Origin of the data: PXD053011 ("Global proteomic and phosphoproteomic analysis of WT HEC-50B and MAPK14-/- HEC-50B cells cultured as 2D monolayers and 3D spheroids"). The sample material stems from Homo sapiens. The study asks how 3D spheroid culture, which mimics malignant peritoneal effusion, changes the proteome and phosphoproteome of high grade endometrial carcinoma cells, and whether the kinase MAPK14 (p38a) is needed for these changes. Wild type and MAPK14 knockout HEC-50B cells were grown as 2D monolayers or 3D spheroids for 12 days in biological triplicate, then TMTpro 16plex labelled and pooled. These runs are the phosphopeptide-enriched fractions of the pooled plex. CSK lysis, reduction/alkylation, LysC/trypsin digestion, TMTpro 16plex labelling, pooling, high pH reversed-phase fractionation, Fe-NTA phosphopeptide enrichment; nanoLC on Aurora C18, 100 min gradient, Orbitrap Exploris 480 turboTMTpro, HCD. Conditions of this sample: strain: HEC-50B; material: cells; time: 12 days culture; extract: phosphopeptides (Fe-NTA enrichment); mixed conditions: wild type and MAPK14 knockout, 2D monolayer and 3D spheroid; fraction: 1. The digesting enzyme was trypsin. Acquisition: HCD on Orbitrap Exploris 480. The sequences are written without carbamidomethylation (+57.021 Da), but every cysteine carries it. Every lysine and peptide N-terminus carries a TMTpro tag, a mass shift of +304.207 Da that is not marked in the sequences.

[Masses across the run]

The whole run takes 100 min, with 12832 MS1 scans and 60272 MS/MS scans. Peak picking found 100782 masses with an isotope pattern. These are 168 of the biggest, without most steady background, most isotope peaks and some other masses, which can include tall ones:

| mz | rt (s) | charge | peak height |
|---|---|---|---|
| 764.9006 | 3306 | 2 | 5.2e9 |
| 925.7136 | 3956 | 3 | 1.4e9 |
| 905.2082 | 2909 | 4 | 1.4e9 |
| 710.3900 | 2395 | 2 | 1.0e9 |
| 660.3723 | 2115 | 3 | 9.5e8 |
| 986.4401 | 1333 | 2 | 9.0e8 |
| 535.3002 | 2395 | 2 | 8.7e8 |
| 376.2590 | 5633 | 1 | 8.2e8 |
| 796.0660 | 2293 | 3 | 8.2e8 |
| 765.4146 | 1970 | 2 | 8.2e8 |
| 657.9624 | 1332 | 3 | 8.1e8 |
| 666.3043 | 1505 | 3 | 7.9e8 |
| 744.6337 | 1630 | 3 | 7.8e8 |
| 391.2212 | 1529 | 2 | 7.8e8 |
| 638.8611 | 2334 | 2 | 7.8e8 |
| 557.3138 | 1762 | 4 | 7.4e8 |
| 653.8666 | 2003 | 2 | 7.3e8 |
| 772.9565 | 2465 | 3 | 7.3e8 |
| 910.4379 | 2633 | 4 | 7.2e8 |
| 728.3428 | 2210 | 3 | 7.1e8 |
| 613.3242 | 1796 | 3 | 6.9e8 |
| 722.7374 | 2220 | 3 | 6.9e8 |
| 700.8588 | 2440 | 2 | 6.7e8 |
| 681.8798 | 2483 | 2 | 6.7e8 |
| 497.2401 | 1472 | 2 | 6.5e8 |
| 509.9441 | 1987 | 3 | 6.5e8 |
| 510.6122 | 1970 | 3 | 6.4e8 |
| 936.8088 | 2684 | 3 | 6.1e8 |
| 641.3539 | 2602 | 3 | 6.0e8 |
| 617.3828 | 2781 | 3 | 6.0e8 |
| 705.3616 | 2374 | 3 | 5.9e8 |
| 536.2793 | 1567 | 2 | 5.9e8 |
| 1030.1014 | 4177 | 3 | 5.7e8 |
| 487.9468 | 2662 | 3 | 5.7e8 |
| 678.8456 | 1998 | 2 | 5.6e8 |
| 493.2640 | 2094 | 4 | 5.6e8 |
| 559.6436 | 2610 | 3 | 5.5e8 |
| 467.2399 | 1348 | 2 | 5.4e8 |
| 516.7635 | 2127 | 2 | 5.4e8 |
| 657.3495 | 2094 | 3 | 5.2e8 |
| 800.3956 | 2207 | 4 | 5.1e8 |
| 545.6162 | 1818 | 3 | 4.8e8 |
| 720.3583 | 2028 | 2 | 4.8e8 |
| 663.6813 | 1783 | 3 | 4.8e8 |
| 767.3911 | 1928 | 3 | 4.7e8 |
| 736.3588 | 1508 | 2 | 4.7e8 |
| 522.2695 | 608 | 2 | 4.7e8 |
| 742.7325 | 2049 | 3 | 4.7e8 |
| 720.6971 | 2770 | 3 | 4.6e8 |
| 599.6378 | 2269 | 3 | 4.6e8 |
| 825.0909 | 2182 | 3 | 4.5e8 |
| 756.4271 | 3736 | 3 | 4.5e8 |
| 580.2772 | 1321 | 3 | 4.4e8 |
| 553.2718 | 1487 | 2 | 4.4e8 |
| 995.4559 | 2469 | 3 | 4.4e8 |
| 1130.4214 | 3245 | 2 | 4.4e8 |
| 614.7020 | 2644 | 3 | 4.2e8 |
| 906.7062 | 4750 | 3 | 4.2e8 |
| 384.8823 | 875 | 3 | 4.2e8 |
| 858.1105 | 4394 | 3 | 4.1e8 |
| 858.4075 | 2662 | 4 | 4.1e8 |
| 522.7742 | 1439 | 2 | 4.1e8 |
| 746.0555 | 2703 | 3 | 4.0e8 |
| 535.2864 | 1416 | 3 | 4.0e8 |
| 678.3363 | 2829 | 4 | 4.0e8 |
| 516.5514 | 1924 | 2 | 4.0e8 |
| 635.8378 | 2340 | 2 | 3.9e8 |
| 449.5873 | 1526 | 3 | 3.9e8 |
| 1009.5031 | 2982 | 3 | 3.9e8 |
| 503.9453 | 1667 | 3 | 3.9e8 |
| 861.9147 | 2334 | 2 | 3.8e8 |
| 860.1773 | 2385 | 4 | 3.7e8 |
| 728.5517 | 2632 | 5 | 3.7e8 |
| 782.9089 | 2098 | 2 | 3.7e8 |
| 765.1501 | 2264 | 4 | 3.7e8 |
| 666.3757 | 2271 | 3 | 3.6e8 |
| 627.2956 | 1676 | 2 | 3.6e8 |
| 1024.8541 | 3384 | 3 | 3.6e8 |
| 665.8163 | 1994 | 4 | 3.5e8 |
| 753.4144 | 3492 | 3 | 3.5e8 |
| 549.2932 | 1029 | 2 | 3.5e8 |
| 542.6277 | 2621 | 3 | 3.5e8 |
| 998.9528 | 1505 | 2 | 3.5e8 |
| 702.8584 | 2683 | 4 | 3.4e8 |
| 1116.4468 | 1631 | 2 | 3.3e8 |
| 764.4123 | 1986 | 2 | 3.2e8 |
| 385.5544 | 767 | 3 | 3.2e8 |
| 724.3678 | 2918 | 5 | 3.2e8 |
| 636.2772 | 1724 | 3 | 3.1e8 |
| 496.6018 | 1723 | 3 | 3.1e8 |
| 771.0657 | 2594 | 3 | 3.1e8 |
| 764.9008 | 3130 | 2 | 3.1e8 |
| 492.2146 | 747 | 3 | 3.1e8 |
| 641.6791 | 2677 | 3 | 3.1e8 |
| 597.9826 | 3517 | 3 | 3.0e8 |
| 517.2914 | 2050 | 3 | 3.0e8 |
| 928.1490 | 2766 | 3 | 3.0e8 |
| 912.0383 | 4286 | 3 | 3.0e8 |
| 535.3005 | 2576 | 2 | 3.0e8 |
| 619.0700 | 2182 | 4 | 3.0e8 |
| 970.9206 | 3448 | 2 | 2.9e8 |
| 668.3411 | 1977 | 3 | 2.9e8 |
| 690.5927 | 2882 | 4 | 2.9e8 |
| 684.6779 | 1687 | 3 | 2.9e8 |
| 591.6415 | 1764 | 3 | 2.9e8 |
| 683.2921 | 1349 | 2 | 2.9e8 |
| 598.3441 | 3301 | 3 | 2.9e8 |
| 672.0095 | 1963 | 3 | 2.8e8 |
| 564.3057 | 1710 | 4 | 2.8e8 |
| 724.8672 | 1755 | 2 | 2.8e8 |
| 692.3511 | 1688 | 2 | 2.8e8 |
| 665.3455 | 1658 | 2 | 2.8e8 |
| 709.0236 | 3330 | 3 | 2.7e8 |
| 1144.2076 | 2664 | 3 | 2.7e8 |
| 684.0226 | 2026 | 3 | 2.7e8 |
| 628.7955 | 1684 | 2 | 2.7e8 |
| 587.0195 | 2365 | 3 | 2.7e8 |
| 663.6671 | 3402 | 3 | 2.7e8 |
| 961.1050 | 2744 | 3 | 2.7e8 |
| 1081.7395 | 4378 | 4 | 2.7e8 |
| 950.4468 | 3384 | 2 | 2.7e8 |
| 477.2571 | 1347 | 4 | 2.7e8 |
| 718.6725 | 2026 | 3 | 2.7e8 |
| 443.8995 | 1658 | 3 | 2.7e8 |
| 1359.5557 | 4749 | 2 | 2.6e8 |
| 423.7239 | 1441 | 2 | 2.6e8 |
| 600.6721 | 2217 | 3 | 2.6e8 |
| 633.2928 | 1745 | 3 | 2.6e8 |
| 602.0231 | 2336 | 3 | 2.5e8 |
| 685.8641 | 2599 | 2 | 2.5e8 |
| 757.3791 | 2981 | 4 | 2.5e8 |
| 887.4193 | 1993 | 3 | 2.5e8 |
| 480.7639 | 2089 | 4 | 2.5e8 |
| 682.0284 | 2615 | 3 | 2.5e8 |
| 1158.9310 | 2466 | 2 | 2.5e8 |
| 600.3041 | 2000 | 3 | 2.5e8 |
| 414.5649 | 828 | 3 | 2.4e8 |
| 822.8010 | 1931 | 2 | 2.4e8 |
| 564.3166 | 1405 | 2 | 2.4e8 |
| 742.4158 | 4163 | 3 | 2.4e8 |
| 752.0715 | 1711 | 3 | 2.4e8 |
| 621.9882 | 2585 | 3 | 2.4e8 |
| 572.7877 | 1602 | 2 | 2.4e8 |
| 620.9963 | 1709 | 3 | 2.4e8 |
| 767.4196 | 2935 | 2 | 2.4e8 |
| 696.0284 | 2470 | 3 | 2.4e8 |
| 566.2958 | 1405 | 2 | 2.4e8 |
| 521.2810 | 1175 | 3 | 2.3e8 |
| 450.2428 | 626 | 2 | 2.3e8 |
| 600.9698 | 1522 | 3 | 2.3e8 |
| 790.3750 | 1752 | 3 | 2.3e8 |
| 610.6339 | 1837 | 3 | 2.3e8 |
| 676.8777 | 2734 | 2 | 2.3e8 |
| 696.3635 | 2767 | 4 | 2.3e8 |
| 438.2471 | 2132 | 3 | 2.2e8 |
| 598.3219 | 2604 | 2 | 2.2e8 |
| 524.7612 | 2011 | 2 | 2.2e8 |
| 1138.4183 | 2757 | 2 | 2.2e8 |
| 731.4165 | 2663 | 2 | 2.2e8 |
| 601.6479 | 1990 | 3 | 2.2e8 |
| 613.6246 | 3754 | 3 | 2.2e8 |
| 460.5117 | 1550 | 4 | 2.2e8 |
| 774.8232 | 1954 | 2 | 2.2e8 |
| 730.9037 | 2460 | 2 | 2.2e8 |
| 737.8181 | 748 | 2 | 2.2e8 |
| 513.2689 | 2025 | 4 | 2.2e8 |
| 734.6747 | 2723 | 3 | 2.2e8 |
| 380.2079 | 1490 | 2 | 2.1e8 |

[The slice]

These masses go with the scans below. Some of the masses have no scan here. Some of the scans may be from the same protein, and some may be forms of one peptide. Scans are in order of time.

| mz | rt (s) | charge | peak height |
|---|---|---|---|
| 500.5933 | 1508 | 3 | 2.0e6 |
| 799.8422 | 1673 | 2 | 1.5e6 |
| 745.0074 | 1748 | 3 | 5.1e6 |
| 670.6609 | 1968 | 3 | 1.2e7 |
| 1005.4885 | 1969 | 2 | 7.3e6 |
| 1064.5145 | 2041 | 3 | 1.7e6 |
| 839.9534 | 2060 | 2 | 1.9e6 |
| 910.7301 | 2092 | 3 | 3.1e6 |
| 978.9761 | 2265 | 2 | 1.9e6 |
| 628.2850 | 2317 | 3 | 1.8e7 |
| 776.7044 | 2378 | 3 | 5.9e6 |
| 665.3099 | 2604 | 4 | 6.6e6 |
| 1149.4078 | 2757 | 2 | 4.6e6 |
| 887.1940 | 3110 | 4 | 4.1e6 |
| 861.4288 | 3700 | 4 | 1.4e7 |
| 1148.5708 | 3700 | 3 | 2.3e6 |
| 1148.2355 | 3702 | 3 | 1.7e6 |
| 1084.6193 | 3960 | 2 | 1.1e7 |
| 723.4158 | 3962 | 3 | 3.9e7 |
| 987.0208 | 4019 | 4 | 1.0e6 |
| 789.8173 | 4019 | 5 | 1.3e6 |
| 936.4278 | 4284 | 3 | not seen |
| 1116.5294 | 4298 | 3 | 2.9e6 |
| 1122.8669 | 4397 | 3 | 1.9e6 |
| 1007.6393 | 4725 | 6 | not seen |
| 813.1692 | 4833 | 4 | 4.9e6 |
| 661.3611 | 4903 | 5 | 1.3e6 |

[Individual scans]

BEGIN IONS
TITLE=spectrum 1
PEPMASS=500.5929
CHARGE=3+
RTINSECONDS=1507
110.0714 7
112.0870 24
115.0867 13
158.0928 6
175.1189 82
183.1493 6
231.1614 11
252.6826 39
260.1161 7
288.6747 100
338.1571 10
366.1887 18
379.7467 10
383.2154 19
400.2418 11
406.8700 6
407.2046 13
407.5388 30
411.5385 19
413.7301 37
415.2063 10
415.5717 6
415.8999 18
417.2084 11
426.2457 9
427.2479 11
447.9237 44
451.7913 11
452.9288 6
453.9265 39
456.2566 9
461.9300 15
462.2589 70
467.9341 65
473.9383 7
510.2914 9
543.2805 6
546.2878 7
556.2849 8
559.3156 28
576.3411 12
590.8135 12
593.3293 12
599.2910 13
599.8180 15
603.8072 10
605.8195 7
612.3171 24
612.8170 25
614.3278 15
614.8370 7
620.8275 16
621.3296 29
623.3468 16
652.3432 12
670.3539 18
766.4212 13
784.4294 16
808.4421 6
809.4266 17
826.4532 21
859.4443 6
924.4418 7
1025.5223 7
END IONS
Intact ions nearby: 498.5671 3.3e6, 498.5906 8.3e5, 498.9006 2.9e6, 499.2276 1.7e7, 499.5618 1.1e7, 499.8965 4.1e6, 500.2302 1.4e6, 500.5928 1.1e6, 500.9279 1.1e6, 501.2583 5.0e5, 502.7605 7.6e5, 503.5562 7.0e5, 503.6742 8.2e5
Best hit: RDPISES[Phospho]RR
Chance of being right: 80%
Other candidates: RDPIS[Phospho]ESRR, probability 15%
Localization is not certain.
From: Frizzled-6 (FZD6, O60353)
Fragment matches, taking the likeliest candidate: 175.1189 (y1); 231.1614 (b1++); 576.3411 (b2); 288.6747 (b2++); 158.0928 (y1-NH3); 400.2418 (y3-H3PO4); 826.4532 (y7-H3PO4); 413.7301 (y7-H3PO4++); 559.3156 (b2-NH3); 467.9341 (precursor-H3PO4+++); 112.0870 (imm(R-NH3))

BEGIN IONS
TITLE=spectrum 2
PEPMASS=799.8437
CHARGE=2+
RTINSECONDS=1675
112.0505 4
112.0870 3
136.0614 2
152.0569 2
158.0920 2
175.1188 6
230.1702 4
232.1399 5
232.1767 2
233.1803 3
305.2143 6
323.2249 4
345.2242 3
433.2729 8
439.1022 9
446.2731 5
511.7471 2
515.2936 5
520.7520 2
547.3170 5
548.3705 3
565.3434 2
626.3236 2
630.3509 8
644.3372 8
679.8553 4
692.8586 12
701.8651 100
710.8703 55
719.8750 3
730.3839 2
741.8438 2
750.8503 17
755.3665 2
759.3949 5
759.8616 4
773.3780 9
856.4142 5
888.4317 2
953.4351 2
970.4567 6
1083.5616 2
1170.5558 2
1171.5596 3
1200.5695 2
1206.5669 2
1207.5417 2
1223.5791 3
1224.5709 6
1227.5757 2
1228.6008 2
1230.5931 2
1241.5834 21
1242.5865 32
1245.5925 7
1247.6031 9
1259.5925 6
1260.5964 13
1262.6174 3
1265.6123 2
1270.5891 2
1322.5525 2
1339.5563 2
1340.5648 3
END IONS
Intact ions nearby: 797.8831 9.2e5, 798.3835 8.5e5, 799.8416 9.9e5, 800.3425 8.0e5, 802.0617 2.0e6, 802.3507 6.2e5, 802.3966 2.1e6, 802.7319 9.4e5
Best hit: QNT[Phospho]EES[Phospho]TIGR
Chance of being right: 95%
From: Zinc transporter ZIP10 (SLC39A10, Q9ULF5)
Fragment matches: 175.1188 (y1); 232.1399 (y2); 345.2242 (y3); 446.2731 (y4); 433.2729 (b1); 547.3170 (b2); 158.0920 (y1-NH3); 515.2936 (y5-H3PO4); 644.3372 (y6-H3PO4); 773.3780 (y7-H3PO4); 630.3509 (b3-H3PO4); 759.3949 (b4-H3PO4); 888.4317 (b5-H3PO4); 750.8503 (precursor-H3PO4++); 112.0870 (imm(R-NH3)); 305.2143 (cleaved tag)

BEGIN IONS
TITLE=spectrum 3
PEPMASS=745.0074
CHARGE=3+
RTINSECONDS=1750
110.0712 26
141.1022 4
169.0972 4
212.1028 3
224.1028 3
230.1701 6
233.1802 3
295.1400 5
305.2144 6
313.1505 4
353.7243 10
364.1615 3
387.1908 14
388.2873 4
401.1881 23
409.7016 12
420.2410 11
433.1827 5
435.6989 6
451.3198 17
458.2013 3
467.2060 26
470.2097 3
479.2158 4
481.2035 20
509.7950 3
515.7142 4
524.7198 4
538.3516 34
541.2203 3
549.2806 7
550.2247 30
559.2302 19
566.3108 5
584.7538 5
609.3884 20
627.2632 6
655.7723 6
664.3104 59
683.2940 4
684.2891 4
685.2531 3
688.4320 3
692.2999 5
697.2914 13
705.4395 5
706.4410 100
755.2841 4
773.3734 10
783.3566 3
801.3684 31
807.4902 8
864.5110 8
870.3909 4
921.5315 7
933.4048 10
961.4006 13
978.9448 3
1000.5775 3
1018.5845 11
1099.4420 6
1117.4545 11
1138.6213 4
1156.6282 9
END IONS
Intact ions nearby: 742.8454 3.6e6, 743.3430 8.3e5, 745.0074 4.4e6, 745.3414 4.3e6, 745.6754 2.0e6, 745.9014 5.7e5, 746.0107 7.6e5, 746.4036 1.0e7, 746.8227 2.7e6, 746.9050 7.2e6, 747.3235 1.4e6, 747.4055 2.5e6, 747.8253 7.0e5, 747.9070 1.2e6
Best hit: DEDHCSS[Phospho]PGGTPASK
Chance of being right: 80%
Other candidates: DEDHCS[Phospho]SPGGTPASK, probability 15%
Localization is not certain.
From: Putative HERC2-like protein 3 (HERC2P3, Q9BVR0) (or a close relative)
Fragment matches, taking the likeliest candidate: 451.3198 (y1); 538.3516 (y2); 609.3884 (y3); 706.4410 (y4); 353.7243 (y4++); 807.4902 (y5); 864.5110 (y6); 921.5315 (y7); 1018.5845 (y8); 509.7950 (y8++); 420.2410 (b1); 549.2806 (b2); 664.3104 (b3); 801.3684 (b4); 401.1881 (b4++); 961.4006 (b5); 481.2035 (b5++); 524.7198 (b6++); 685.2531 (b9++); 688.4320 (y4-H2O); 1000.5775 (y8-H2O); 783.3566 (b4-H2O); 515.7142 (b6-H2O++); 1117.4545 (b7-H3PO4); 559.2302 (b7-H3PO4++); 755.2841 (b11-H2O++); 773.3734 (a4); 933.4048 (a5); 141.1022 (internal PA-CO); 169.0972 (internal PA); 212.1028 (internal PGG); 313.1505 (internal PGGT); 110.0712 (imm(H)); 305.2144 (cleaved tag)

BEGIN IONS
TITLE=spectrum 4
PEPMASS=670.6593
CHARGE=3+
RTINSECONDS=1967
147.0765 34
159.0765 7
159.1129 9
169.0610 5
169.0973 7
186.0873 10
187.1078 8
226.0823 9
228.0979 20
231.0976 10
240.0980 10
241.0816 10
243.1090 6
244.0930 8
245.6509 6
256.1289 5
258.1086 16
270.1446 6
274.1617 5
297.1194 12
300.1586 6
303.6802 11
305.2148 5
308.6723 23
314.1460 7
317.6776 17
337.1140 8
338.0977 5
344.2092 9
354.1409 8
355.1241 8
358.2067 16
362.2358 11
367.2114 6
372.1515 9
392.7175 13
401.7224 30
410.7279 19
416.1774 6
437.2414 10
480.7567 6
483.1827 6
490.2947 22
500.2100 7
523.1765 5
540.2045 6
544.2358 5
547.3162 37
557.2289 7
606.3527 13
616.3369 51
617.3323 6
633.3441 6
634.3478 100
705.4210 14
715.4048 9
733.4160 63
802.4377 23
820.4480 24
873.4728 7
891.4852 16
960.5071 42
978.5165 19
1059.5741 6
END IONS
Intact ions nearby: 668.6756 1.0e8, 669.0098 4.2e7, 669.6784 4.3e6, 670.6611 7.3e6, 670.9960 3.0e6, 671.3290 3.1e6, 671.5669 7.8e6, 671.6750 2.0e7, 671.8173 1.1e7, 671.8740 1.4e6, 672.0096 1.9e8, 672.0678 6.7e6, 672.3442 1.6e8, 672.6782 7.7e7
Best hit: GQGSVSASVTEGQQNEQ
Chance of being right: 99%
From: Protein SEC13 homolog (SEC13, P55735)
Fragment matches: 147.0765 (y1); 362.2358 (b1); 490.2947 (b2); 547.3162 (b3); 634.3478 (b4); 733.4160 (b5); 820.4480 (b6); 891.4852 (b7); 978.5165 (b8); 258.1086 (y2-H2O); 372.1515 (y3-H2O); 500.2100 (y4-H2O); 616.3369 (b4-H2O); 715.4048 (b5-H2O); 802.4377 (b6-H2O); 873.4728 (b7-H2O); 960.5071 (b8-H2O); 1059.5741 (b9-H2O); 606.3527 (a4); 705.4210 (a5); 159.0765 (internal SA); 159.1129 (internal SV-CO); 169.0973 (internal SV-H2O); 186.0873 (internal QG); 187.1078 (internal SV); 226.0823 (internal NE-H2O); 231.0976 (internal TE); 243.1090 (internal QN); 244.0930 (internal NE); 314.1460 (internal GQQ); 416.1774 (internal TEGQ); 305.2148 (cleaved tag)

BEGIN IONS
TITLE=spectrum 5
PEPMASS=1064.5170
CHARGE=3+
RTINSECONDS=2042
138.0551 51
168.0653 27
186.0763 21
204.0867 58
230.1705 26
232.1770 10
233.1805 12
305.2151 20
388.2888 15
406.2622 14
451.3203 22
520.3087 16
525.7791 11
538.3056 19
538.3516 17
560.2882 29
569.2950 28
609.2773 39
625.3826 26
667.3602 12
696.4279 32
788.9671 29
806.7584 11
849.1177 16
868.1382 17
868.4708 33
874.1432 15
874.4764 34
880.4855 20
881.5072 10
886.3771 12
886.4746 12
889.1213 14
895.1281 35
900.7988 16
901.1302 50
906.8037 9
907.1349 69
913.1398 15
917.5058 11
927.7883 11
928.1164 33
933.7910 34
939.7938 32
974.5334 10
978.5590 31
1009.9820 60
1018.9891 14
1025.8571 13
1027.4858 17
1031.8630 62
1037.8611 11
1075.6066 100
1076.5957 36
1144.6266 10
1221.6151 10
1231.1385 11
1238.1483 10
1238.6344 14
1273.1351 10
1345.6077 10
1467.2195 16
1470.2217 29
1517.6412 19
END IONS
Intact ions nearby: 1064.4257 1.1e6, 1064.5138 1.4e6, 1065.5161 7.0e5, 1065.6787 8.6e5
Best hit: TSSSSSGESCAGDKS[Phospho]PPGQASSK
Chance of being right: 99%
From: Homeobox protein Hox-A3 (HOXA3, O43365)
Fragment matches: 451.3203 (y1); 538.3516 (y2); 625.3826 (y3); 696.4279 (y4); 881.5072 (y6); 978.5590 (y7); 1075.6066 (y8); 538.3056 (y8++); 406.2622 (b1); 667.3602 (b4); 1027.4858 (b8); 1345.6077 (b11); 1517.6412 (b13); 1144.6266 (y9-H3PO4); 788.9671 (y10-H3PO4++); 886.4746 (y11-H2O++); 1009.9820 (b15-H3PO4++); 1031.8630 (precursor-H3PO4+++); 305.2151 (cleaved tag)

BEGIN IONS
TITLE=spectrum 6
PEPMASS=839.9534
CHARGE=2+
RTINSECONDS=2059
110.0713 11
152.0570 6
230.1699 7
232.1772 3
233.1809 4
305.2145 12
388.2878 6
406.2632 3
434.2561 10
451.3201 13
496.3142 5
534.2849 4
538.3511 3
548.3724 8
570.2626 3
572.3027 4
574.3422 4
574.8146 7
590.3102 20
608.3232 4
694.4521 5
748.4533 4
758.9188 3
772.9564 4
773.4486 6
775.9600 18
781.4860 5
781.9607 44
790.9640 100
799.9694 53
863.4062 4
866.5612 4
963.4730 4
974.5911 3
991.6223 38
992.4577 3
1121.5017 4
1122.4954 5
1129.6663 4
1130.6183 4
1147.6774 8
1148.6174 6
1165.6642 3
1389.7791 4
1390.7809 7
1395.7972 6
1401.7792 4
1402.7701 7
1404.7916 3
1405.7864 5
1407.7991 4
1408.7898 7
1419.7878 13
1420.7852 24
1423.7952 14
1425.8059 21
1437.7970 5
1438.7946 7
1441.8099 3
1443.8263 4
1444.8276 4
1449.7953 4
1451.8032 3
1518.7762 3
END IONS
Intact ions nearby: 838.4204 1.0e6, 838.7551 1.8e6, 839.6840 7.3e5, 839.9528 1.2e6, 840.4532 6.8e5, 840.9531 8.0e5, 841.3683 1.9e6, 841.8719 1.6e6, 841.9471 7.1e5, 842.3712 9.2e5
Best hit: ESS[Phospho]PLSSRK
Chance of being right: 90%
Other candidates: ES[Phospho]SPLSSRK, probability 5%
Localization is not certain.
From: Phosphatidate phosphatase LPIN1 (LPIN1, Q14693)
Fragment matches, taking the likeliest candidate: 451.3201 (y1); 694.4521 (y3); 781.4860 (y4); 991.6223 (y6); 496.3142 (y6++); 434.2561 (b1); 974.5911 (y6-NH3); 1147.6774 (y8-H3PO4); 574.3422 (y8-H3PO4++); 590.3102 (b3-H3PO4); 1130.6183 (b8-H3PO4); 406.2632 (a1); 790.9640 (precursor-H3PO4++); 305.2145 (cleaved tag)

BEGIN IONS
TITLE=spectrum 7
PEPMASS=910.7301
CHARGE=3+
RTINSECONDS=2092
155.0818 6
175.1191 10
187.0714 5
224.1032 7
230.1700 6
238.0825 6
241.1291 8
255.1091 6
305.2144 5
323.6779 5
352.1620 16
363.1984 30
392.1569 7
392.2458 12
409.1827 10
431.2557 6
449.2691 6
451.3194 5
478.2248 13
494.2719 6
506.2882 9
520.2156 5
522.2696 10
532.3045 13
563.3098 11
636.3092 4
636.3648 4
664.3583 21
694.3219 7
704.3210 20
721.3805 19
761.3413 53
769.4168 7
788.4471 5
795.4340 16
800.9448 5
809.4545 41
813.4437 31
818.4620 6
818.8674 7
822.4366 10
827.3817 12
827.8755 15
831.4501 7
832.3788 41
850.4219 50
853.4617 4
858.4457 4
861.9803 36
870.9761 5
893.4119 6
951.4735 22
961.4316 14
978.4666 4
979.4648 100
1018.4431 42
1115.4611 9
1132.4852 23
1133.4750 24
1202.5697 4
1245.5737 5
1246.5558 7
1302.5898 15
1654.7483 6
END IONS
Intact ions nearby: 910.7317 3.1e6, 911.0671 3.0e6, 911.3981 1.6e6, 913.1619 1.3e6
Best hit: SGGGTGEEPGS[Phospho]QGLNGEAGPEDSTR
Chance of being right: 99%
From: Protein phosphatase 1G (PPM1G, O15355)
Fragment matches: 175.1191 (y1); 363.1984 (y3); 478.2248 (y4); 704.3210 (y6); 761.3413 (y7); 832.3788 (y8); 1018.4431 (y10); 1132.4852 (y11); 1245.5737 (y12); 1302.5898 (y13); 392.2458 (b1); 449.2691 (b2); 506.2882 (b3); 563.3098 (b4); 664.3583 (b5); 721.3805 (b6); 850.4219 (b7); 979.4648 (b8); 1115.4611 (y11-NH3); 827.3817 (y17-H3PO4++); 431.2557 (b2-H2O); 1202.5697 (b11-H3PO4); 636.3648 (a5); 951.4735 (a8); 155.0818 (internal PG); 187.0714 (internal GE); 305.2144 (cleaved tag)

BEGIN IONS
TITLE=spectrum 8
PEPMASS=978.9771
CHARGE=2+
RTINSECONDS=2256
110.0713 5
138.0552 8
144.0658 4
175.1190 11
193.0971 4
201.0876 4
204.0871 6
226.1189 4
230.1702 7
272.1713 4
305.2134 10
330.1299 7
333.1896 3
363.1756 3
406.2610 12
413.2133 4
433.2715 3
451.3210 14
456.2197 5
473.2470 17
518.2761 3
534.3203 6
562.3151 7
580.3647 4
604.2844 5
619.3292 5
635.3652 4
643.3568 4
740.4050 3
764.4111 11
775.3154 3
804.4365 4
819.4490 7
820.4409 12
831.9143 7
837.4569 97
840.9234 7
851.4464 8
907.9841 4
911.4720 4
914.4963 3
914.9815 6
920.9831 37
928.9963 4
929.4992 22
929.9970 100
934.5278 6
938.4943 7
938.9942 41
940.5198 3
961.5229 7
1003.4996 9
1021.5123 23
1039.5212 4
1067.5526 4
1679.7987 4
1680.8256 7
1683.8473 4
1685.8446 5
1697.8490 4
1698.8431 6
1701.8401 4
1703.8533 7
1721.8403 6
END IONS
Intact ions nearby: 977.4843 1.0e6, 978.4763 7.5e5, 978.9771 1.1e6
Best hit: TQTESS[Phospho]TPPGIPGGSR as its M+1 isotope
Chance of being right: 80%
Other candidates: TQTESST[Phospho]PPGIPGGSR as its M+1 isotope, probability 15%
Localization is not certain.
From: 3-phosphoinositide-dependent protein kinase 1 (PDPK1, O15530) (or a close relative)
Fragment matches, taking the likeliest candidate: 175.1190 (y1); 473.2470 (y5); 643.3568 (y7); 740.4050 (y8); 837.4569 (y9); 406.2610 (b1); 534.3203 (b2); 635.3652 (b3); 764.4111 (b4); 851.4464 (b5); 456.2197 (y5-NH3); 819.4490 (y9-H2O); 1021.5123 (b7-H3PO4); 1683.8473 (b15-H3PO4); 305.2134 (cleaved tag)

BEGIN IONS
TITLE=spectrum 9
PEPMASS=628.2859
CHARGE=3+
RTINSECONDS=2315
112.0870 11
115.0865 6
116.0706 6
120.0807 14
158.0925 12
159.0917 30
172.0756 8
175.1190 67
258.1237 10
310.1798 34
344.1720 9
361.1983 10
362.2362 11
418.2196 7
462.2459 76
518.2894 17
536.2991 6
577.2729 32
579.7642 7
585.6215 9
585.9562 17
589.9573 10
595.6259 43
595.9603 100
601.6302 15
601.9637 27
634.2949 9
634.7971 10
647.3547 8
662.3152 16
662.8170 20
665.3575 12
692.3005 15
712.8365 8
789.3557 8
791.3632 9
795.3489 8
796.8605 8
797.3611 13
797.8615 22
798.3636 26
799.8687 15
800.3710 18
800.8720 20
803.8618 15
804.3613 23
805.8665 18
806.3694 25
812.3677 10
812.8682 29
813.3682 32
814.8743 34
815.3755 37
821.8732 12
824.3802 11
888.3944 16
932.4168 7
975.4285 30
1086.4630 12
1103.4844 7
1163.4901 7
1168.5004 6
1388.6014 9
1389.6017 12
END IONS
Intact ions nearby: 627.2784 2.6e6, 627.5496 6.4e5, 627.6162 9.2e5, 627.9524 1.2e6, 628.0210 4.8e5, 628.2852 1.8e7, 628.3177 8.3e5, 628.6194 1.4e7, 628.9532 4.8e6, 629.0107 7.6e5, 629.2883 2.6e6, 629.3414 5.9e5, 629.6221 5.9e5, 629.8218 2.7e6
Best hit: GSS[Phospho]FQSGRDDTWR
Chance of being right: 65%
Other candidates: GS[Phospho]SFQSGRDDTWR, probability 35%
Localization is not certain.
From: Exocyst complex component 2 (EXOC2, Q96KP1)
Fragment matches, taking the likeliest candidate: 175.1190 (y1); 361.1983 (y2); 462.2459 (y3); 577.2729 (y4); 692.3005 (y5); 634.2949 (y10++); 362.2362 (b1); 158.0925 (y1-NH3); 344.1720 (y2-NH3); 888.3944 (y7-NH3); 975.4285 (y8-NH3); 1103.4844 (y9-NH3); 518.2894 (b3-H3PO4); 665.3575 (b4-H3PO4); 662.3152 (b10-H3PO4++); 712.8365 (b11-H3PO4++); 595.6259 (precursor-H3PO4+++); 112.0870 (imm(R-NH3)); 120.0807 (imm(F)); 159.0917 (imm(W)); 634.7971 (y10++ isotope); 662.8170 (b10-H3PO4++ isotope)

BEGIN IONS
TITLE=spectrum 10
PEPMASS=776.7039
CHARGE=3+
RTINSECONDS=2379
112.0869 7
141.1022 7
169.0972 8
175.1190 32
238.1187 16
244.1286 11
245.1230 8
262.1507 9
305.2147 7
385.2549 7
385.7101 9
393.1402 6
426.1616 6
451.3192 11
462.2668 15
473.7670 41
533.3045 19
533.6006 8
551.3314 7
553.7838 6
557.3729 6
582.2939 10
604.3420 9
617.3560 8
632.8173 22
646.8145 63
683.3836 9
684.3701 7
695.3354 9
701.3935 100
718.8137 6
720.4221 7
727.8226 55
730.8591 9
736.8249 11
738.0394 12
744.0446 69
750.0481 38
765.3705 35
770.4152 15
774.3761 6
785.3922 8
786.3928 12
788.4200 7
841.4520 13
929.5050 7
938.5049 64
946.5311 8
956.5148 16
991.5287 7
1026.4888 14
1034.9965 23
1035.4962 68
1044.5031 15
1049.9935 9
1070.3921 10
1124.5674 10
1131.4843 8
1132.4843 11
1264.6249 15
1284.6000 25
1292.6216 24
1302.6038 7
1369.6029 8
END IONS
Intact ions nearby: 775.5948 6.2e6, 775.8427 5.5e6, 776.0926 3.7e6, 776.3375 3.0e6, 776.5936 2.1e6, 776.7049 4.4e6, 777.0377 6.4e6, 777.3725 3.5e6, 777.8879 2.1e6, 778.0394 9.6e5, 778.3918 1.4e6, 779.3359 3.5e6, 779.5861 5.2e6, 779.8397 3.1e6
Best hit: LREQDCGEPAS[Phospho]PAASISR
Chance of being right: 99%
From: Frizzled-6 (FZD6, O60353)
Fragment matches: 175.1190 (y1); 262.1507 (y2); 462.2668 (y4); 533.3045 (y5); 604.3420 (y6); 701.3935 (y7); 946.5311 (b5); 473.7670 (b5++); 553.7838 (b6++); 582.2939 (b7++); 1292.6216 (b8); 646.8145 (b8++); 695.3354 (b9++); 730.8591 (b10++); 245.1230 (y2-NH3); 683.3836 (y7-H2O); 684.3701 (y7-NH3); 770.4152 (y8-H3PO4); 385.7101 (y8-H3PO4++); 841.4520 (y9-H3PO4); 938.5049 (y10-H3PO4); 1124.5674 (y12-H3PO4); 1284.6000 (y13-H3PO4); 557.3729 (b2-NH3); 929.5050 (b5-NH3); 765.3705 (b11-H3PO4++); 1264.6249 (a8); 744.0446 (precursor-H3PO4+++); 141.1022 (internal PA-CO); 169.0972 (internal PA); 112.0869 (imm(R-NH3)); 305.2147 (cleaved tag)

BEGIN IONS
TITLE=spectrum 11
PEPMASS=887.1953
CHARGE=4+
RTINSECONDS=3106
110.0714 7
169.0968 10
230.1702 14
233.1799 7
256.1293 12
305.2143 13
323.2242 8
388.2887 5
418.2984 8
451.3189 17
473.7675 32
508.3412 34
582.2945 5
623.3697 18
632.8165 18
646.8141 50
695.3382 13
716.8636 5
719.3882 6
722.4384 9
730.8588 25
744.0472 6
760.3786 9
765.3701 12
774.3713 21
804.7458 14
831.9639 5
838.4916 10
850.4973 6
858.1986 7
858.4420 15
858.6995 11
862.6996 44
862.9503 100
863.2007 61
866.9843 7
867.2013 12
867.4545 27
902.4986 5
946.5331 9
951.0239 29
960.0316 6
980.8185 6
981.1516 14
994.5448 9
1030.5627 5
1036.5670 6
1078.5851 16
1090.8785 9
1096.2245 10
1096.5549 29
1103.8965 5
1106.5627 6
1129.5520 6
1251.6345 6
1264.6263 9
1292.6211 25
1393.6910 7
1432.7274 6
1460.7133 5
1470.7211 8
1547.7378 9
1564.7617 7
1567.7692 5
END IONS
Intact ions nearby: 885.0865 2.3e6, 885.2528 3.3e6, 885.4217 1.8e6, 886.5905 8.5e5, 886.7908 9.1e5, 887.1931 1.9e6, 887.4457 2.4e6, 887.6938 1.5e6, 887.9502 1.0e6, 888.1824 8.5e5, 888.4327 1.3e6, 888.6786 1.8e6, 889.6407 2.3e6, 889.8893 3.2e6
Best hit: LREQDCGEPASPAAS[Phospho]ISRLSGEQVDGK
Chance of being right: 35%
Other candidates: LREQDCGEPASPAASIS[Phospho]RLSGEQVDGK, probability 35%; LREQDCGEPASPAASISRLS[Phospho]GEQVDGK, probability 25%
Localization is not certain.
From: Frizzled-6 (FZD6, O60353)
Fragment matches, taking the likeliest candidate: 451.3189 (y1); 508.3412 (y2); 623.3697 (y3); 722.4384 (y4); 850.4973 (y5); 1036.5670 (y7); 418.2984 (b1); 946.5331 (b5); 473.7675 (b5++); 1106.5627 (b6); 582.2945 (b7++); 1292.6211 (b8); 646.8141 (b8++); 695.3382 (b9++); 1460.7133 (b10); 730.8588 (b10++); 1547.7378 (b11); 774.3713 (b11++); 866.9843 (y14-H3PO4++); 902.4986 (y15-H3PO4++); 951.0239 (y16-H3PO4++); 994.5448 (y17-H3PO4++); 1078.5851 (y19-H3PO4++); 1251.6345 (y22-H3PO4++); 765.3701 (b11-H2O++); 1470.7211 (b25-H3PO4++); 1264.6263 (a8); 862.6996 (precursor-H3PO4++++); 169.0968 (internal PA); 256.1293 (internal PAS); 305.2143 (cleaved tag); 862.9503 (precursor-H3PO4++++ isotope); 863.2007 (precursor-H3PO4++++ 2nd isotope)

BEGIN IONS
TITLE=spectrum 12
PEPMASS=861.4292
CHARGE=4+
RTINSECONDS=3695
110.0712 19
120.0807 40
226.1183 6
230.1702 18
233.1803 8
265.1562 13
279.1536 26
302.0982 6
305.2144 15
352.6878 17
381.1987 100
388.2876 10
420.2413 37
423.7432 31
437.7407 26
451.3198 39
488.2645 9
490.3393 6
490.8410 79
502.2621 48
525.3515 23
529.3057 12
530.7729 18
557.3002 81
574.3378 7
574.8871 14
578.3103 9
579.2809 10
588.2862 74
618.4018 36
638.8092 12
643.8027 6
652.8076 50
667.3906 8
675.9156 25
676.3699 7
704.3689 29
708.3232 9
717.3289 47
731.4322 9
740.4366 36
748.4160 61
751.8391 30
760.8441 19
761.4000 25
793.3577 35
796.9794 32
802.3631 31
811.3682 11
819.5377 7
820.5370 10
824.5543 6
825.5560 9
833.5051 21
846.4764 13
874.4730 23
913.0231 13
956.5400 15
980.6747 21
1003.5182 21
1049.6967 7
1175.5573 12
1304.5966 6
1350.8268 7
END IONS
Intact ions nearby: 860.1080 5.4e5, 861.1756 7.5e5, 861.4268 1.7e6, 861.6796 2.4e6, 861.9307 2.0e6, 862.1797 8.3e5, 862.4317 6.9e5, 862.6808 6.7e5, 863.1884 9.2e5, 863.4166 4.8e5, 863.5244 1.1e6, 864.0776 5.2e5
Best hit: DHFGLEGDEESTMLEDSVS[Phospho]PKK
Chance of being right: 99%
From: Talin-1 (TLN1, Q9Y490)
Fragment matches: 451.3198 (y1); 980.6747 (y3); 490.8410 (y3++); 574.3378 (y4++); 667.3906 (y6++); 420.2413 (b1); 557.3002 (b2); 279.1536 (b2++); 704.3689 (b3); 352.6878 (b3++); 381.1987 (b4++); 874.4730 (b5); 437.7407 (b5++); 1003.5182 (b6); 502.2621 (b6++); 530.7729 (b7++); 1175.5573 (b8); 588.2862 (b8++); 1304.5966 (b9); 652.8076 (b9++); 717.3289 (b10++); 760.8441 (b11++); 811.3682 (b12++); 1049.6967 (y4-H3PO4); 525.3515 (y4-H3PO4++); 574.8871 (y5-H3PO4++); 618.4018 (y6-H3PO4++); 1350.8268 (y7-H3PO4); 675.9156 (y7-H3PO4++); 740.4366 (y8-H3PO4++); 796.9794 (y9-H3PO4++); 913.0231 (y11-H3PO4++); 956.5400 (y12-H3PO4++); 579.2809 (b8-H2O++); 643.8027 (b9-H2O++); 708.3232 (b10-H2O++); 751.8391 (b11-H2O++); 802.3631 (b12-H2O++); 529.3057 (a2); 676.3699 (a3); 846.4764 (a5); 302.0982 (internal EGD); 110.0712 (imm(H)); 120.0807 (imm(F)); 305.2144 (cleaved tag)

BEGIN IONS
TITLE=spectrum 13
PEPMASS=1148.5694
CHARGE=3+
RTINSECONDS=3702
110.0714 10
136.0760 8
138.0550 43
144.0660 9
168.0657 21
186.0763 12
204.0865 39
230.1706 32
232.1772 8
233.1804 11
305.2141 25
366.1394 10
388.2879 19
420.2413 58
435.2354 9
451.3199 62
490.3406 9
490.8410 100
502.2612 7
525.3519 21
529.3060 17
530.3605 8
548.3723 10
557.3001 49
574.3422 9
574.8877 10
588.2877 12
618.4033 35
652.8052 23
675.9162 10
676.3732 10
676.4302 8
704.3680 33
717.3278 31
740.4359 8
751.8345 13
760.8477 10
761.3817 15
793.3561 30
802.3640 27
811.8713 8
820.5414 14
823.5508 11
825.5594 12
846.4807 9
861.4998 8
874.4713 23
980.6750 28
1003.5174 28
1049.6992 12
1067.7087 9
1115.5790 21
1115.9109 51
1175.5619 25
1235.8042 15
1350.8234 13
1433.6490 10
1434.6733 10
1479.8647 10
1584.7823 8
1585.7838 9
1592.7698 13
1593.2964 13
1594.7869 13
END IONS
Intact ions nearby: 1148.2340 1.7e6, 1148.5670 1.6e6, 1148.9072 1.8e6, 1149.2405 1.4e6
Best hit: DHFGLEGDEESTMLEDSVS[Phospho]PKK as its M+1 isotope
Chance of being right: 98%
From: Talin-1 (TLN1, Q9Y490)
Fragment matches: 451.3199 (y1); 980.6750 (y3); 490.8410 (y3++); 574.3422 (y4++); 420.2413 (b1); 557.3001 (b2); 704.3680 (b3); 874.4713 (b5); 1003.5174 (b6); 502.2612 (b6++); 1175.5619 (b8); 588.2877 (b8++); 652.8052 (b9++); 1433.6490 (b10); 717.3278 (b10++); 760.8477 (b11++); 1049.6992 (y4-H3PO4); 525.3519 (y4-H3PO4++); 574.8877 (y5-H3PO4++); 1235.8042 (y6-H3PO4); 618.4033 (y6-H3PO4++); 1350.8234 (y7-H3PO4); 675.9162 (y7-H3PO4++); 1479.8647 (y8-H3PO4); 740.4359 (y8-H3PO4++); 751.8345 (b11-H2O++); 802.3640 (b12-H2O++); 529.3060 (a2); 676.3732 (a3); 846.4807 (a5); 1115.5790 (precursor-H3PO4+++); 530.3605 (internal PK); 110.0714 (imm(H)); 305.2141 (cleaved tag); 1115.9109 (precursor-H3PO4+++ isotope)

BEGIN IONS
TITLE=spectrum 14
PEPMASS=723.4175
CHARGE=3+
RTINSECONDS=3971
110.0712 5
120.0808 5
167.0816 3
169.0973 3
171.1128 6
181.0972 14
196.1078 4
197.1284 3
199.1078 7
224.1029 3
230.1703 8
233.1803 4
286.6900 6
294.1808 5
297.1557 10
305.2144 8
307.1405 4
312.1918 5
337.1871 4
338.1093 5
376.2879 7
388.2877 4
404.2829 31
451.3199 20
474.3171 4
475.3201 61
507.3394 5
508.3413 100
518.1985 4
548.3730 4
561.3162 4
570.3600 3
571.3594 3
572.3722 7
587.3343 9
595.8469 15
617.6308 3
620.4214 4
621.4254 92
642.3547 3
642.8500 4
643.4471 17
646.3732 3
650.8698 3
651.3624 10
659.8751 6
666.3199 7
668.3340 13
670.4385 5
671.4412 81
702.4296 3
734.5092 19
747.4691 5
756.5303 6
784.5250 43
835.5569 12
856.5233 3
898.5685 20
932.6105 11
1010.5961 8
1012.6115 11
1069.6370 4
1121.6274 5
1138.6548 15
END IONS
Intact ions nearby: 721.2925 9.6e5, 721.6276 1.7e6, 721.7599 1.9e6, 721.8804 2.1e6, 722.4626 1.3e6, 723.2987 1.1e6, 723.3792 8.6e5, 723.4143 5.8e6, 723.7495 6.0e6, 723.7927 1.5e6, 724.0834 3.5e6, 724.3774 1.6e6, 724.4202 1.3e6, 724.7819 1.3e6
Best hit: VAPVINNGS[Phospho]PTILGK
Chance of being right: 99%
From: Metastasis-associated protein MTA1 (MTA1, Q13330)
Fragment matches: 451.3199 (y1); 508.3413 (y2); 621.4254 (y3); 734.5092 (y4); 835.5569 (y5); 932.6105 (y6); 404.2829 (b1); 475.3201 (b2); 572.3722 (b3); 671.4412 (b4); 784.5250 (b5); 898.5685 (b6); 1012.6115 (b7); 1069.6370 (b8); 1138.6548 (b9-H3PO4); 376.2879 (a1); 643.4471 (a4); 756.5303 (a5); 169.0973 (internal AP); 171.1128 (internal LG); 181.0972 (internal PT-H2O); 197.1284 (internal PV); 199.1078 (internal PT); 294.1808 (internal PTI-H2O); 312.1918 (internal PTI); 305.2144 (cleaved tag)

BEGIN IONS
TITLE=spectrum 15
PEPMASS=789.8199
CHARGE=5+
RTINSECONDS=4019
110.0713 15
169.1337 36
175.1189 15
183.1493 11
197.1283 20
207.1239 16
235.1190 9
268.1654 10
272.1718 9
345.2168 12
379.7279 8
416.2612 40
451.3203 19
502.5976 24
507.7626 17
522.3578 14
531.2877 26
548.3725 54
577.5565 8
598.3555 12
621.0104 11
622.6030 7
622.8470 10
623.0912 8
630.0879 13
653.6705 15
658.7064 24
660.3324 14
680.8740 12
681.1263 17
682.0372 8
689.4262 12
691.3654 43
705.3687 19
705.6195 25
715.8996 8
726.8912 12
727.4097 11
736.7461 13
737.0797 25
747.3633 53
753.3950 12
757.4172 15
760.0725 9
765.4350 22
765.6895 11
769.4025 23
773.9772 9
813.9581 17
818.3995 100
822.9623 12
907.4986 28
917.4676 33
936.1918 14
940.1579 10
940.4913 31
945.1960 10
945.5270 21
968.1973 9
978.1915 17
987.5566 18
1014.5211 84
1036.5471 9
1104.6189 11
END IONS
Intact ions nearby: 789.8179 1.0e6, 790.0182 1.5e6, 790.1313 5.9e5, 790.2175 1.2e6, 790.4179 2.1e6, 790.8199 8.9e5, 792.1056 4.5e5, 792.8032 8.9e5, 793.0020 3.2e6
Best hit: RLDS[Phospho]CGKPGELGLPHPLSTGGLPVASEDGALR
Chance of being right: 99%
From: Solute carrier family 41 member 3 (SLC41A3, Q96GZ6)
Fragment matches: 175.1189 (y1); 416.2612 (y4); 531.2877 (y5); 660.3324 (y6); 747.3633 (y7); 818.3995 (y8); 917.4676 (y9); 1014.5211 (y10); 507.7626 (y10++); 682.0372 (y21+++); 689.4262 (b3); 345.2168 (b3++); 753.3950 (b7++); 502.5976 (b7+++); 653.6705 (b12+++); 1036.5471 (b13++); 691.3654 (b13+++); 769.4025 (b15+++); 940.1579 (b21+++); 379.7279 (b4-H3PO4++); 987.5566 (b13-H3PO4++); 1104.6189 (b15-H3PO4++); 169.1337 (internal PV-CO); 197.1283 (internal PV); 207.1239 (internal PH-CO); 235.1190 (internal PH); 268.1654 (internal GLP); 110.0713 (imm(H)); 940.4913 (b21+++ isotope)

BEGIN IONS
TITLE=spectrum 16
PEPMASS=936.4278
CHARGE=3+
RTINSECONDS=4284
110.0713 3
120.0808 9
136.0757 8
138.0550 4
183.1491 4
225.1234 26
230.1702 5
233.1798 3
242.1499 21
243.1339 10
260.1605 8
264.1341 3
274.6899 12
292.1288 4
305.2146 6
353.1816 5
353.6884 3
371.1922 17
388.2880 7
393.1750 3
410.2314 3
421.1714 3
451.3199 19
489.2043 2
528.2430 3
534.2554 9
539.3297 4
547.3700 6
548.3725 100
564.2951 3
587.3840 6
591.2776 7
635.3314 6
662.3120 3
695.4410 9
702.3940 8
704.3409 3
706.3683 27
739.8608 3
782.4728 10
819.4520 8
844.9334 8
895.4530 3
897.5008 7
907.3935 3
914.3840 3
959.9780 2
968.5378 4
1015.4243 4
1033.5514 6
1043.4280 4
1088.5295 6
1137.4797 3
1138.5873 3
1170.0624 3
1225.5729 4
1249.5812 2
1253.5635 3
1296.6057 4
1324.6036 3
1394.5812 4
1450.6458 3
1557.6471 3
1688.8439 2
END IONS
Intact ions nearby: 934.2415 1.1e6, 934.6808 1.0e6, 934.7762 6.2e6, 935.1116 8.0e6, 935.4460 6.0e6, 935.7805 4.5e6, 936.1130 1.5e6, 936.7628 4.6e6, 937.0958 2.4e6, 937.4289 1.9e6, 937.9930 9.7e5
Best hit: unassigned

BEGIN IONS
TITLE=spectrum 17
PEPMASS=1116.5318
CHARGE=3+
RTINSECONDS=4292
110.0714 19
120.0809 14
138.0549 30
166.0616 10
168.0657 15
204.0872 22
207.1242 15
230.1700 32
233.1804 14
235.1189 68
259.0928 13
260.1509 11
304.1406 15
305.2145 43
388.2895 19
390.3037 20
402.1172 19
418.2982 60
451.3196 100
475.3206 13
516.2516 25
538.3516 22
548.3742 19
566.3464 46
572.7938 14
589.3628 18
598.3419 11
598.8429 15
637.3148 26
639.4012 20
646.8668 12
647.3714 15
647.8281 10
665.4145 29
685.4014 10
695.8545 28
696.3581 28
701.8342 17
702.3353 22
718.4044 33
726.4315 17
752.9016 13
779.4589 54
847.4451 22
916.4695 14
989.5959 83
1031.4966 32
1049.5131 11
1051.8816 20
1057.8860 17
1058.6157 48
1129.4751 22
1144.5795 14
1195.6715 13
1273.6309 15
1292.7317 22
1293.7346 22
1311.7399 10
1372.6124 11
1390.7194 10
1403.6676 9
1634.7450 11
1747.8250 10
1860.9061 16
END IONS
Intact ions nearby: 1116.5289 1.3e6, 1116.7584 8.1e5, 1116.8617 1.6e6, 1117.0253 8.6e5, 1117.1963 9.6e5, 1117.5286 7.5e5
Best hit: IGNEES[Phospho]DLEEACILPHS[Phospho]PINVDK
Chance of being right: 99%
From: Putative HERC2-like protein 3 (HERC2P3, Q9BVR0) (or a close relative)
Fragment matches: 451.3196 (y1); 566.3464 (y2); 665.4145 (y3); 779.4589 (y4); 989.5959 (y6); 695.8545 (y9++); 418.2982 (b1); 475.3206 (b2); 589.3628 (b3); 718.4044 (b4); 847.4451 (b5); 1129.4751 (b7); 1058.6157 (y7-H3PO4); 1195.6715 (y8-H3PO4); 598.3419 (y8-H3PO4++); 1292.7317 (y9-H3PO4); 646.8668 (y9-H3PO4++); 916.4695 (b6-H3PO4); 1031.4966 (b7-H3PO4); 1144.5795 (b8-H3PO4); 1273.6309 (b9-H3PO4); 390.3037 (a1); 207.1242 (internal PH-CO); 235.1189 (internal PH); 259.0928 (internal EE); 402.1172 (internal PHS[Phospho]); 110.0714 (imm(H)); 305.2145 (cleaved tag); 598.8429 (y8-H3PO4++ isotope); 647.3714 (y9-H3PO4++ isotope); 696.3581 (y9++ isotope); 1293.7346 (y9-H3PO4 isotope)

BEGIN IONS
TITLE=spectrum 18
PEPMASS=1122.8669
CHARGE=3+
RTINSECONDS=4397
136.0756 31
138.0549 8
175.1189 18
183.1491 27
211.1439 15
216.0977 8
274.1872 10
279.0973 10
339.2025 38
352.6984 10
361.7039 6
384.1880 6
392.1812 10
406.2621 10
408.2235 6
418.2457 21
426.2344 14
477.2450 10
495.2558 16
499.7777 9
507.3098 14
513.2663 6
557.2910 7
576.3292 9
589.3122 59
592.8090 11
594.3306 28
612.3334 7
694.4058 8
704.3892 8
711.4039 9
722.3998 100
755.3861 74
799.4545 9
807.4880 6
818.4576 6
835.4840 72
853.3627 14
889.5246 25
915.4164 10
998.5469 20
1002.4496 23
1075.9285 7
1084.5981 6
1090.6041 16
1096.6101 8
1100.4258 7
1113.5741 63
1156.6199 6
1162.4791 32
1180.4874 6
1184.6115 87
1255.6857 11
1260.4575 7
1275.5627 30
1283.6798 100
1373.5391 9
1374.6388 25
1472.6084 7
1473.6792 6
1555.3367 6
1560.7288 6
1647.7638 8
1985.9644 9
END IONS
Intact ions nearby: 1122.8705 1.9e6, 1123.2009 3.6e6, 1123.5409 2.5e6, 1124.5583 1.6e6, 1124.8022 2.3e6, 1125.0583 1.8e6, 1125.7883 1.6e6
Best hit: TTSQLYDAVPIQSSVVLCSCPS[Phospho]PSMVR
Chance of being right: 90%
From: 3-phosphoinositide-dependent protein kinase 1 (PDPK1, O15530)
Fragment matches: 175.1189 (y1); 274.1872 (y2); 589.3122 (y5); 853.3627 (y7); 1100.4258 (y9); 1260.4575 (y10); 1373.5391 (y11); 1472.6084 (y12); 406.2621 (b1); 507.3098 (b2); 722.3998 (b4); 835.4840 (b5); 998.5469 (b6); 1113.5741 (b7); 1184.6115 (b8); 1283.6798 (b9); 755.3861 (y7-H3PO4); 915.4164 (y8-H3PO4); 1002.4496 (y9-H3PO4); 1162.4791 (y10-H3PO4); 1275.5627 (y11-H3PO4); 1374.6388 (y12-H3PO4); 1560.7288 (y14-H3PO4); 1647.7638 (y15-H3PO4); 1985.9644 (y18-H3PO4); 576.3292 (b3-H2O); 704.3892 (b4-H2O); 818.4576 (b5-NH3); 694.4058 (a4); 807.4880 (a5); 1156.6199 (a8); 1255.6857 (a9); 183.1491 (internal PI-CO); 211.1439 (internal PI); 216.0977 (internal SQ); 279.0973 (internal YD); 339.2025 (internal PIQ); 392.1812 (internal LYD); 426.2344 (internal PIQS); 513.2663 (internal PIQSS); 612.3334 (internal PIQSSV); 136.0756 (imm(Y))

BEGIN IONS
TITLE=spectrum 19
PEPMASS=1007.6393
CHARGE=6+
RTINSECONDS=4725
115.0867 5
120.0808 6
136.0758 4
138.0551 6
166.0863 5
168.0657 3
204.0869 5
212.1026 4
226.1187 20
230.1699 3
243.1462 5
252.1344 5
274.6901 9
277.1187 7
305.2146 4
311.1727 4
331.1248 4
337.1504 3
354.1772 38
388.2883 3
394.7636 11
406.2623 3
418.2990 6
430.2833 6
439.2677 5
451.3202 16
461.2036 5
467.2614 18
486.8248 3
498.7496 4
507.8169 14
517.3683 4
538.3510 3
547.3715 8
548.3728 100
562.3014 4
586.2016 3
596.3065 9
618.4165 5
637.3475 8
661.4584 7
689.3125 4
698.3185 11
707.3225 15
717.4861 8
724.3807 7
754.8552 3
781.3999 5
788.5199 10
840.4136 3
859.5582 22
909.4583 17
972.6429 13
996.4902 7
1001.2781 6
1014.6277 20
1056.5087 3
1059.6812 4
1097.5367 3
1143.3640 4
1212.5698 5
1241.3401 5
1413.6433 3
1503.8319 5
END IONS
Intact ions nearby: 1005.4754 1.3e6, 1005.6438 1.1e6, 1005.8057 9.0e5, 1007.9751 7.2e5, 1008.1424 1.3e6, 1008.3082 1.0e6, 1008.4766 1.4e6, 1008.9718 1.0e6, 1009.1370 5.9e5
Best hit: unassigned

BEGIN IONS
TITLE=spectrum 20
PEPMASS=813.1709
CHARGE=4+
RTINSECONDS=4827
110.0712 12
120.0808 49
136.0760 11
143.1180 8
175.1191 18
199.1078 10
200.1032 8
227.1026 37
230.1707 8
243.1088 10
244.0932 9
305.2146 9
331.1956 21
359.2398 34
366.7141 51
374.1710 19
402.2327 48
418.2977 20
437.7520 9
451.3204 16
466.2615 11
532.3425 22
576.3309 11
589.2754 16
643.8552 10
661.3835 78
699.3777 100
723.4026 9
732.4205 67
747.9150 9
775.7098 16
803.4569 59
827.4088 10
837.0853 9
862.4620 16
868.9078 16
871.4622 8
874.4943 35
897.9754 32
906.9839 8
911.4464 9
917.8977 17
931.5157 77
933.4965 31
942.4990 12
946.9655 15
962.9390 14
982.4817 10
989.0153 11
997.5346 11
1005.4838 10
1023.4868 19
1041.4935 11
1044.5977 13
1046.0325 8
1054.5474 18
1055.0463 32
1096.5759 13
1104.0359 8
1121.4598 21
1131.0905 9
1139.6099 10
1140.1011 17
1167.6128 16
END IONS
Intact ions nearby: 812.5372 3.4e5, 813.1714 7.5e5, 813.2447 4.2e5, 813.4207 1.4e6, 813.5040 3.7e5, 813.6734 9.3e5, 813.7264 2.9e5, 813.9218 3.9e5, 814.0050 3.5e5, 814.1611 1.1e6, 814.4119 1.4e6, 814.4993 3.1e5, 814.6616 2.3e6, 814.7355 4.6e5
Best hit: LNEAAAGLNQAATELVQASRGT[Phospho]PQDLAR
Chance of being right: 55%
Other candidates: LNEAAAGLNQAATELVQAS[Phospho]RGTPQDLAR, probability 25%; LNEAAAGLNQAAT[Phospho]ELVQASRGTPQDLAR, probability 20%
Localization is not certain.
From: Talin-1 (TLN1, Q9Y490)
Fragment matches, taking the likeliest candidate: 175.1191 (y1); 359.2398 (y3); 699.3777 (y6); 911.4464 (y16++); 946.9655 (y17++); 982.4817 (y18++); 418.2977 (b1); 532.3425 (b2); 661.3835 (b3); 732.4205 (b4); 803.4569 (b5); 874.4943 (b6); 931.5157 (b7); 1044.5977 (b8); 862.4620 (y16-H3PO4++); 897.9754 (y17-H3PO4++); 933.4965 (y18-H3PO4++); 1054.5474 (y20-H3PO4++); 200.1032 (internal QA); 243.1088 (internal NQ); 244.0932 (internal NE); 305.2146 (cleaved tag); 1055.0463 (y20-H3PO4++ isotope)

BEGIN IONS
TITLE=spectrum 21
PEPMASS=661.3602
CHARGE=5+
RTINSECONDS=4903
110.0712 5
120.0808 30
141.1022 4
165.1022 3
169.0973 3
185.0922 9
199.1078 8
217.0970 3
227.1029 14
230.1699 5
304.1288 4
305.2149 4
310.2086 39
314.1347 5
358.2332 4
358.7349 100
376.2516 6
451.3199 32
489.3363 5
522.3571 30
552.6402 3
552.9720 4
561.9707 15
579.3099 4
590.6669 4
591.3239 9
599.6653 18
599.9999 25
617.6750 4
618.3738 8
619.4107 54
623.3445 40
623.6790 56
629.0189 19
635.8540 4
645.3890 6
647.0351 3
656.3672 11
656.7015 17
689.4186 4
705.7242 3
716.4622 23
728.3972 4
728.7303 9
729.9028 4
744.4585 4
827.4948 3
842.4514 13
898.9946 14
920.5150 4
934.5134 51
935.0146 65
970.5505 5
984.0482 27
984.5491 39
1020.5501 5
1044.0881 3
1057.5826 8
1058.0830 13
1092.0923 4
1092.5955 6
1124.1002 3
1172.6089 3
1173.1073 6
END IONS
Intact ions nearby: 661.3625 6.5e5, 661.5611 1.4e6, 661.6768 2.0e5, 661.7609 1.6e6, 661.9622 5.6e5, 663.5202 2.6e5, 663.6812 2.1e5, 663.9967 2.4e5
Best hit: ALEATTEHIRQELAVFCSPEPPAK
Chance of being right: 99%
From: Talin-1 (TLN1, Q9Y490)
Fragment matches: 451.3199 (y1); 522.3571 (y2); 619.4107 (y3); 310.2086 (y3++); 716.4622 (y4); 358.7349 (y4++); 376.2516 (b1); 489.3363 (b2); 618.3738 (b3); 689.4186 (b4); 1020.5501 (b7); 579.3099 (b8++); 635.8540 (b9++); 842.4514 (b12++); 561.9707 (b12+++); 898.9946 (b13++); 599.6653 (b13+++); 934.5134 (b14++); 623.3445 (b14+++); 984.0482 (b15++); 656.3672 (b15+++); 1057.5826 (b16++); 827.4948 (y5-H2O); 141.1022 (internal PA-CO); 169.0973 (internal PA); 185.0922 (internal SP); 199.1078 (internal PE-CO); 227.1029 (internal PE); 314.1347 (internal SPE); 110.0712 (imm(H)); 120.0808 (imm(F)); 305.2149 (cleaved tag); 599.9999 (b13+++ isotope); 623.6790 (b14+++ isotope); 656.7015 (b15+++ isotope); 935.0146 (b14++ isotope); 984.5491 (b15++ isotope); 1058.0830 (b16++ isotope)

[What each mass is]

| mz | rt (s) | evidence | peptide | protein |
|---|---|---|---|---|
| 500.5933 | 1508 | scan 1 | RDPISES[Phospho]RR (site uncertain) | FZD6 |
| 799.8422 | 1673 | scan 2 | QNT[Phospho]EES[Phospho]TIGR | SLC39A10 |
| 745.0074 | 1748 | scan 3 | DEDHCSS[Phospho]PGGTPASK (site uncertain) | HERC2P3 (or a close relative) |
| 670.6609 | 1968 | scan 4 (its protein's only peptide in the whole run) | GQGSVSASVTEGQQNEQ | SEC13 (rests on one peptide) |
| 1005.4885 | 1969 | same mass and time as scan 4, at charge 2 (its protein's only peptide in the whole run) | GQGSVSASVTEGQQNEQ | SEC13 (rests on one peptide) |
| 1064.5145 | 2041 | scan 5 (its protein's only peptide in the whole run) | TSSSSSGESCAGDKS[Phospho]PPGQASSK | HOXA3 (rests on one peptide) |
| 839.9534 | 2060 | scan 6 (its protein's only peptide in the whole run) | ESS[Phospho]PLSSRK (site uncertain) | LPIN1 (rests on one peptide) |
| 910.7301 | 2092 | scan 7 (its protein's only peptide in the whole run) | SGGGTGEEPGS[Phospho]QGLNGEAGPEDSTR | PPM1G (rests on one peptide) |
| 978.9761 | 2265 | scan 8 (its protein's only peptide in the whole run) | TQTESS[Phospho]TPPGIPGGSR as its M+1 isotope (site uncertain) | PDPK1 (or a close relative) (rests on one peptide) |
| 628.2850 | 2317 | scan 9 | GSS[Phospho]FQSGRDDTWR (site uncertain) | EXOC2 |
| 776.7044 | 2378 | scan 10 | LREQDCGEPAS[Phospho]PAASISR | FZD6 |
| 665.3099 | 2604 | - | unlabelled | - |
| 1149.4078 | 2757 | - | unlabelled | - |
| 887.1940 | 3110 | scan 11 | LREQDCGEPASPAAS[Phospho]ISRLSGEQVDGK (site uncertain) | FZD6 |
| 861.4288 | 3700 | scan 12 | DHFGLEGDEESTMLEDSVS[Phospho]PKK | TLN1 |
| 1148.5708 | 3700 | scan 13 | DHFGLEGDEESTMLEDSVS[Phospho]PKK as its M+1 isotope | TLN1 |
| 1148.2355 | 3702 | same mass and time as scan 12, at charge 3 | DHFGLEGDEESTMLEDSVS[Phospho]PKK | TLN1 |
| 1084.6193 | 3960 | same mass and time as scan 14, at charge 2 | VAPVINNGS[Phospho]PTILGK | MTA1 |
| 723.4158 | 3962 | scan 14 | VAPVINNGS[Phospho]PTILGK | MTA1 |
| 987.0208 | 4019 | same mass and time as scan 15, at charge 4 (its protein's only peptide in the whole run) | RLDS[Phospho]CGKPGELGLPHPLSTGGLPVASEDGALR | SLC41A3 (rests on one peptide) |
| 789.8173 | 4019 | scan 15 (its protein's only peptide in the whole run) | RLDS[Phospho]CGKPGELGLPHPLSTGGLPVASEDGALR | SLC41A3 (rests on one peptide) |
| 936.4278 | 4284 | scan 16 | unlabelled | - |
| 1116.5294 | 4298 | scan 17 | IGNEES[Phospho]DLEEACILPHS[Phospho]PINVDK | HERC2P3 (or a close relative) |
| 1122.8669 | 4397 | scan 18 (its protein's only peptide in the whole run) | TTSQLYDAVPIQSSVVLCSCPS[Phospho]PSMVR | PDPK1 (rests on one peptide) |
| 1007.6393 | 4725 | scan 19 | unlabelled | - |
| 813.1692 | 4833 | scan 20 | LNEAAAGLNQAATELVQASRGT[Phospho]PQDLAR (site uncertain) | TLN1 |
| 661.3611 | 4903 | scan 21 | ALEATTEHIRQELAVFCSPEPPAK | TLN1 |

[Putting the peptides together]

- Scans 1, 10 and 11: 3 peptides of Frizzled-6 (FZD6, O60353). These scans cover residues 513-521 and 610-636 of its 706 residues.
- Scans 3 and 17: 2 peptides of Putative HERC2-like protein 3 (HERC2P3, Q9BVR0). These scans cover residues 87-101 and 299-321 of its 1158 residues. Each could also come from a close relative.
- Scans 8 and 18: 2 peptides of 3-phosphoinositide-dependent protein kinase 1 (PDPK1, O15530). These scans cover residues 4-46 of its 556 residues. 1 of the peptides could also come from a close relative.
- Scans 12, 13, 20 and 21: 3 peptides of Talin-1 (TLN1, Q9Y490). These scans cover residues 407-428, 1242-1269 and 2145-2168 of its 2541 residues.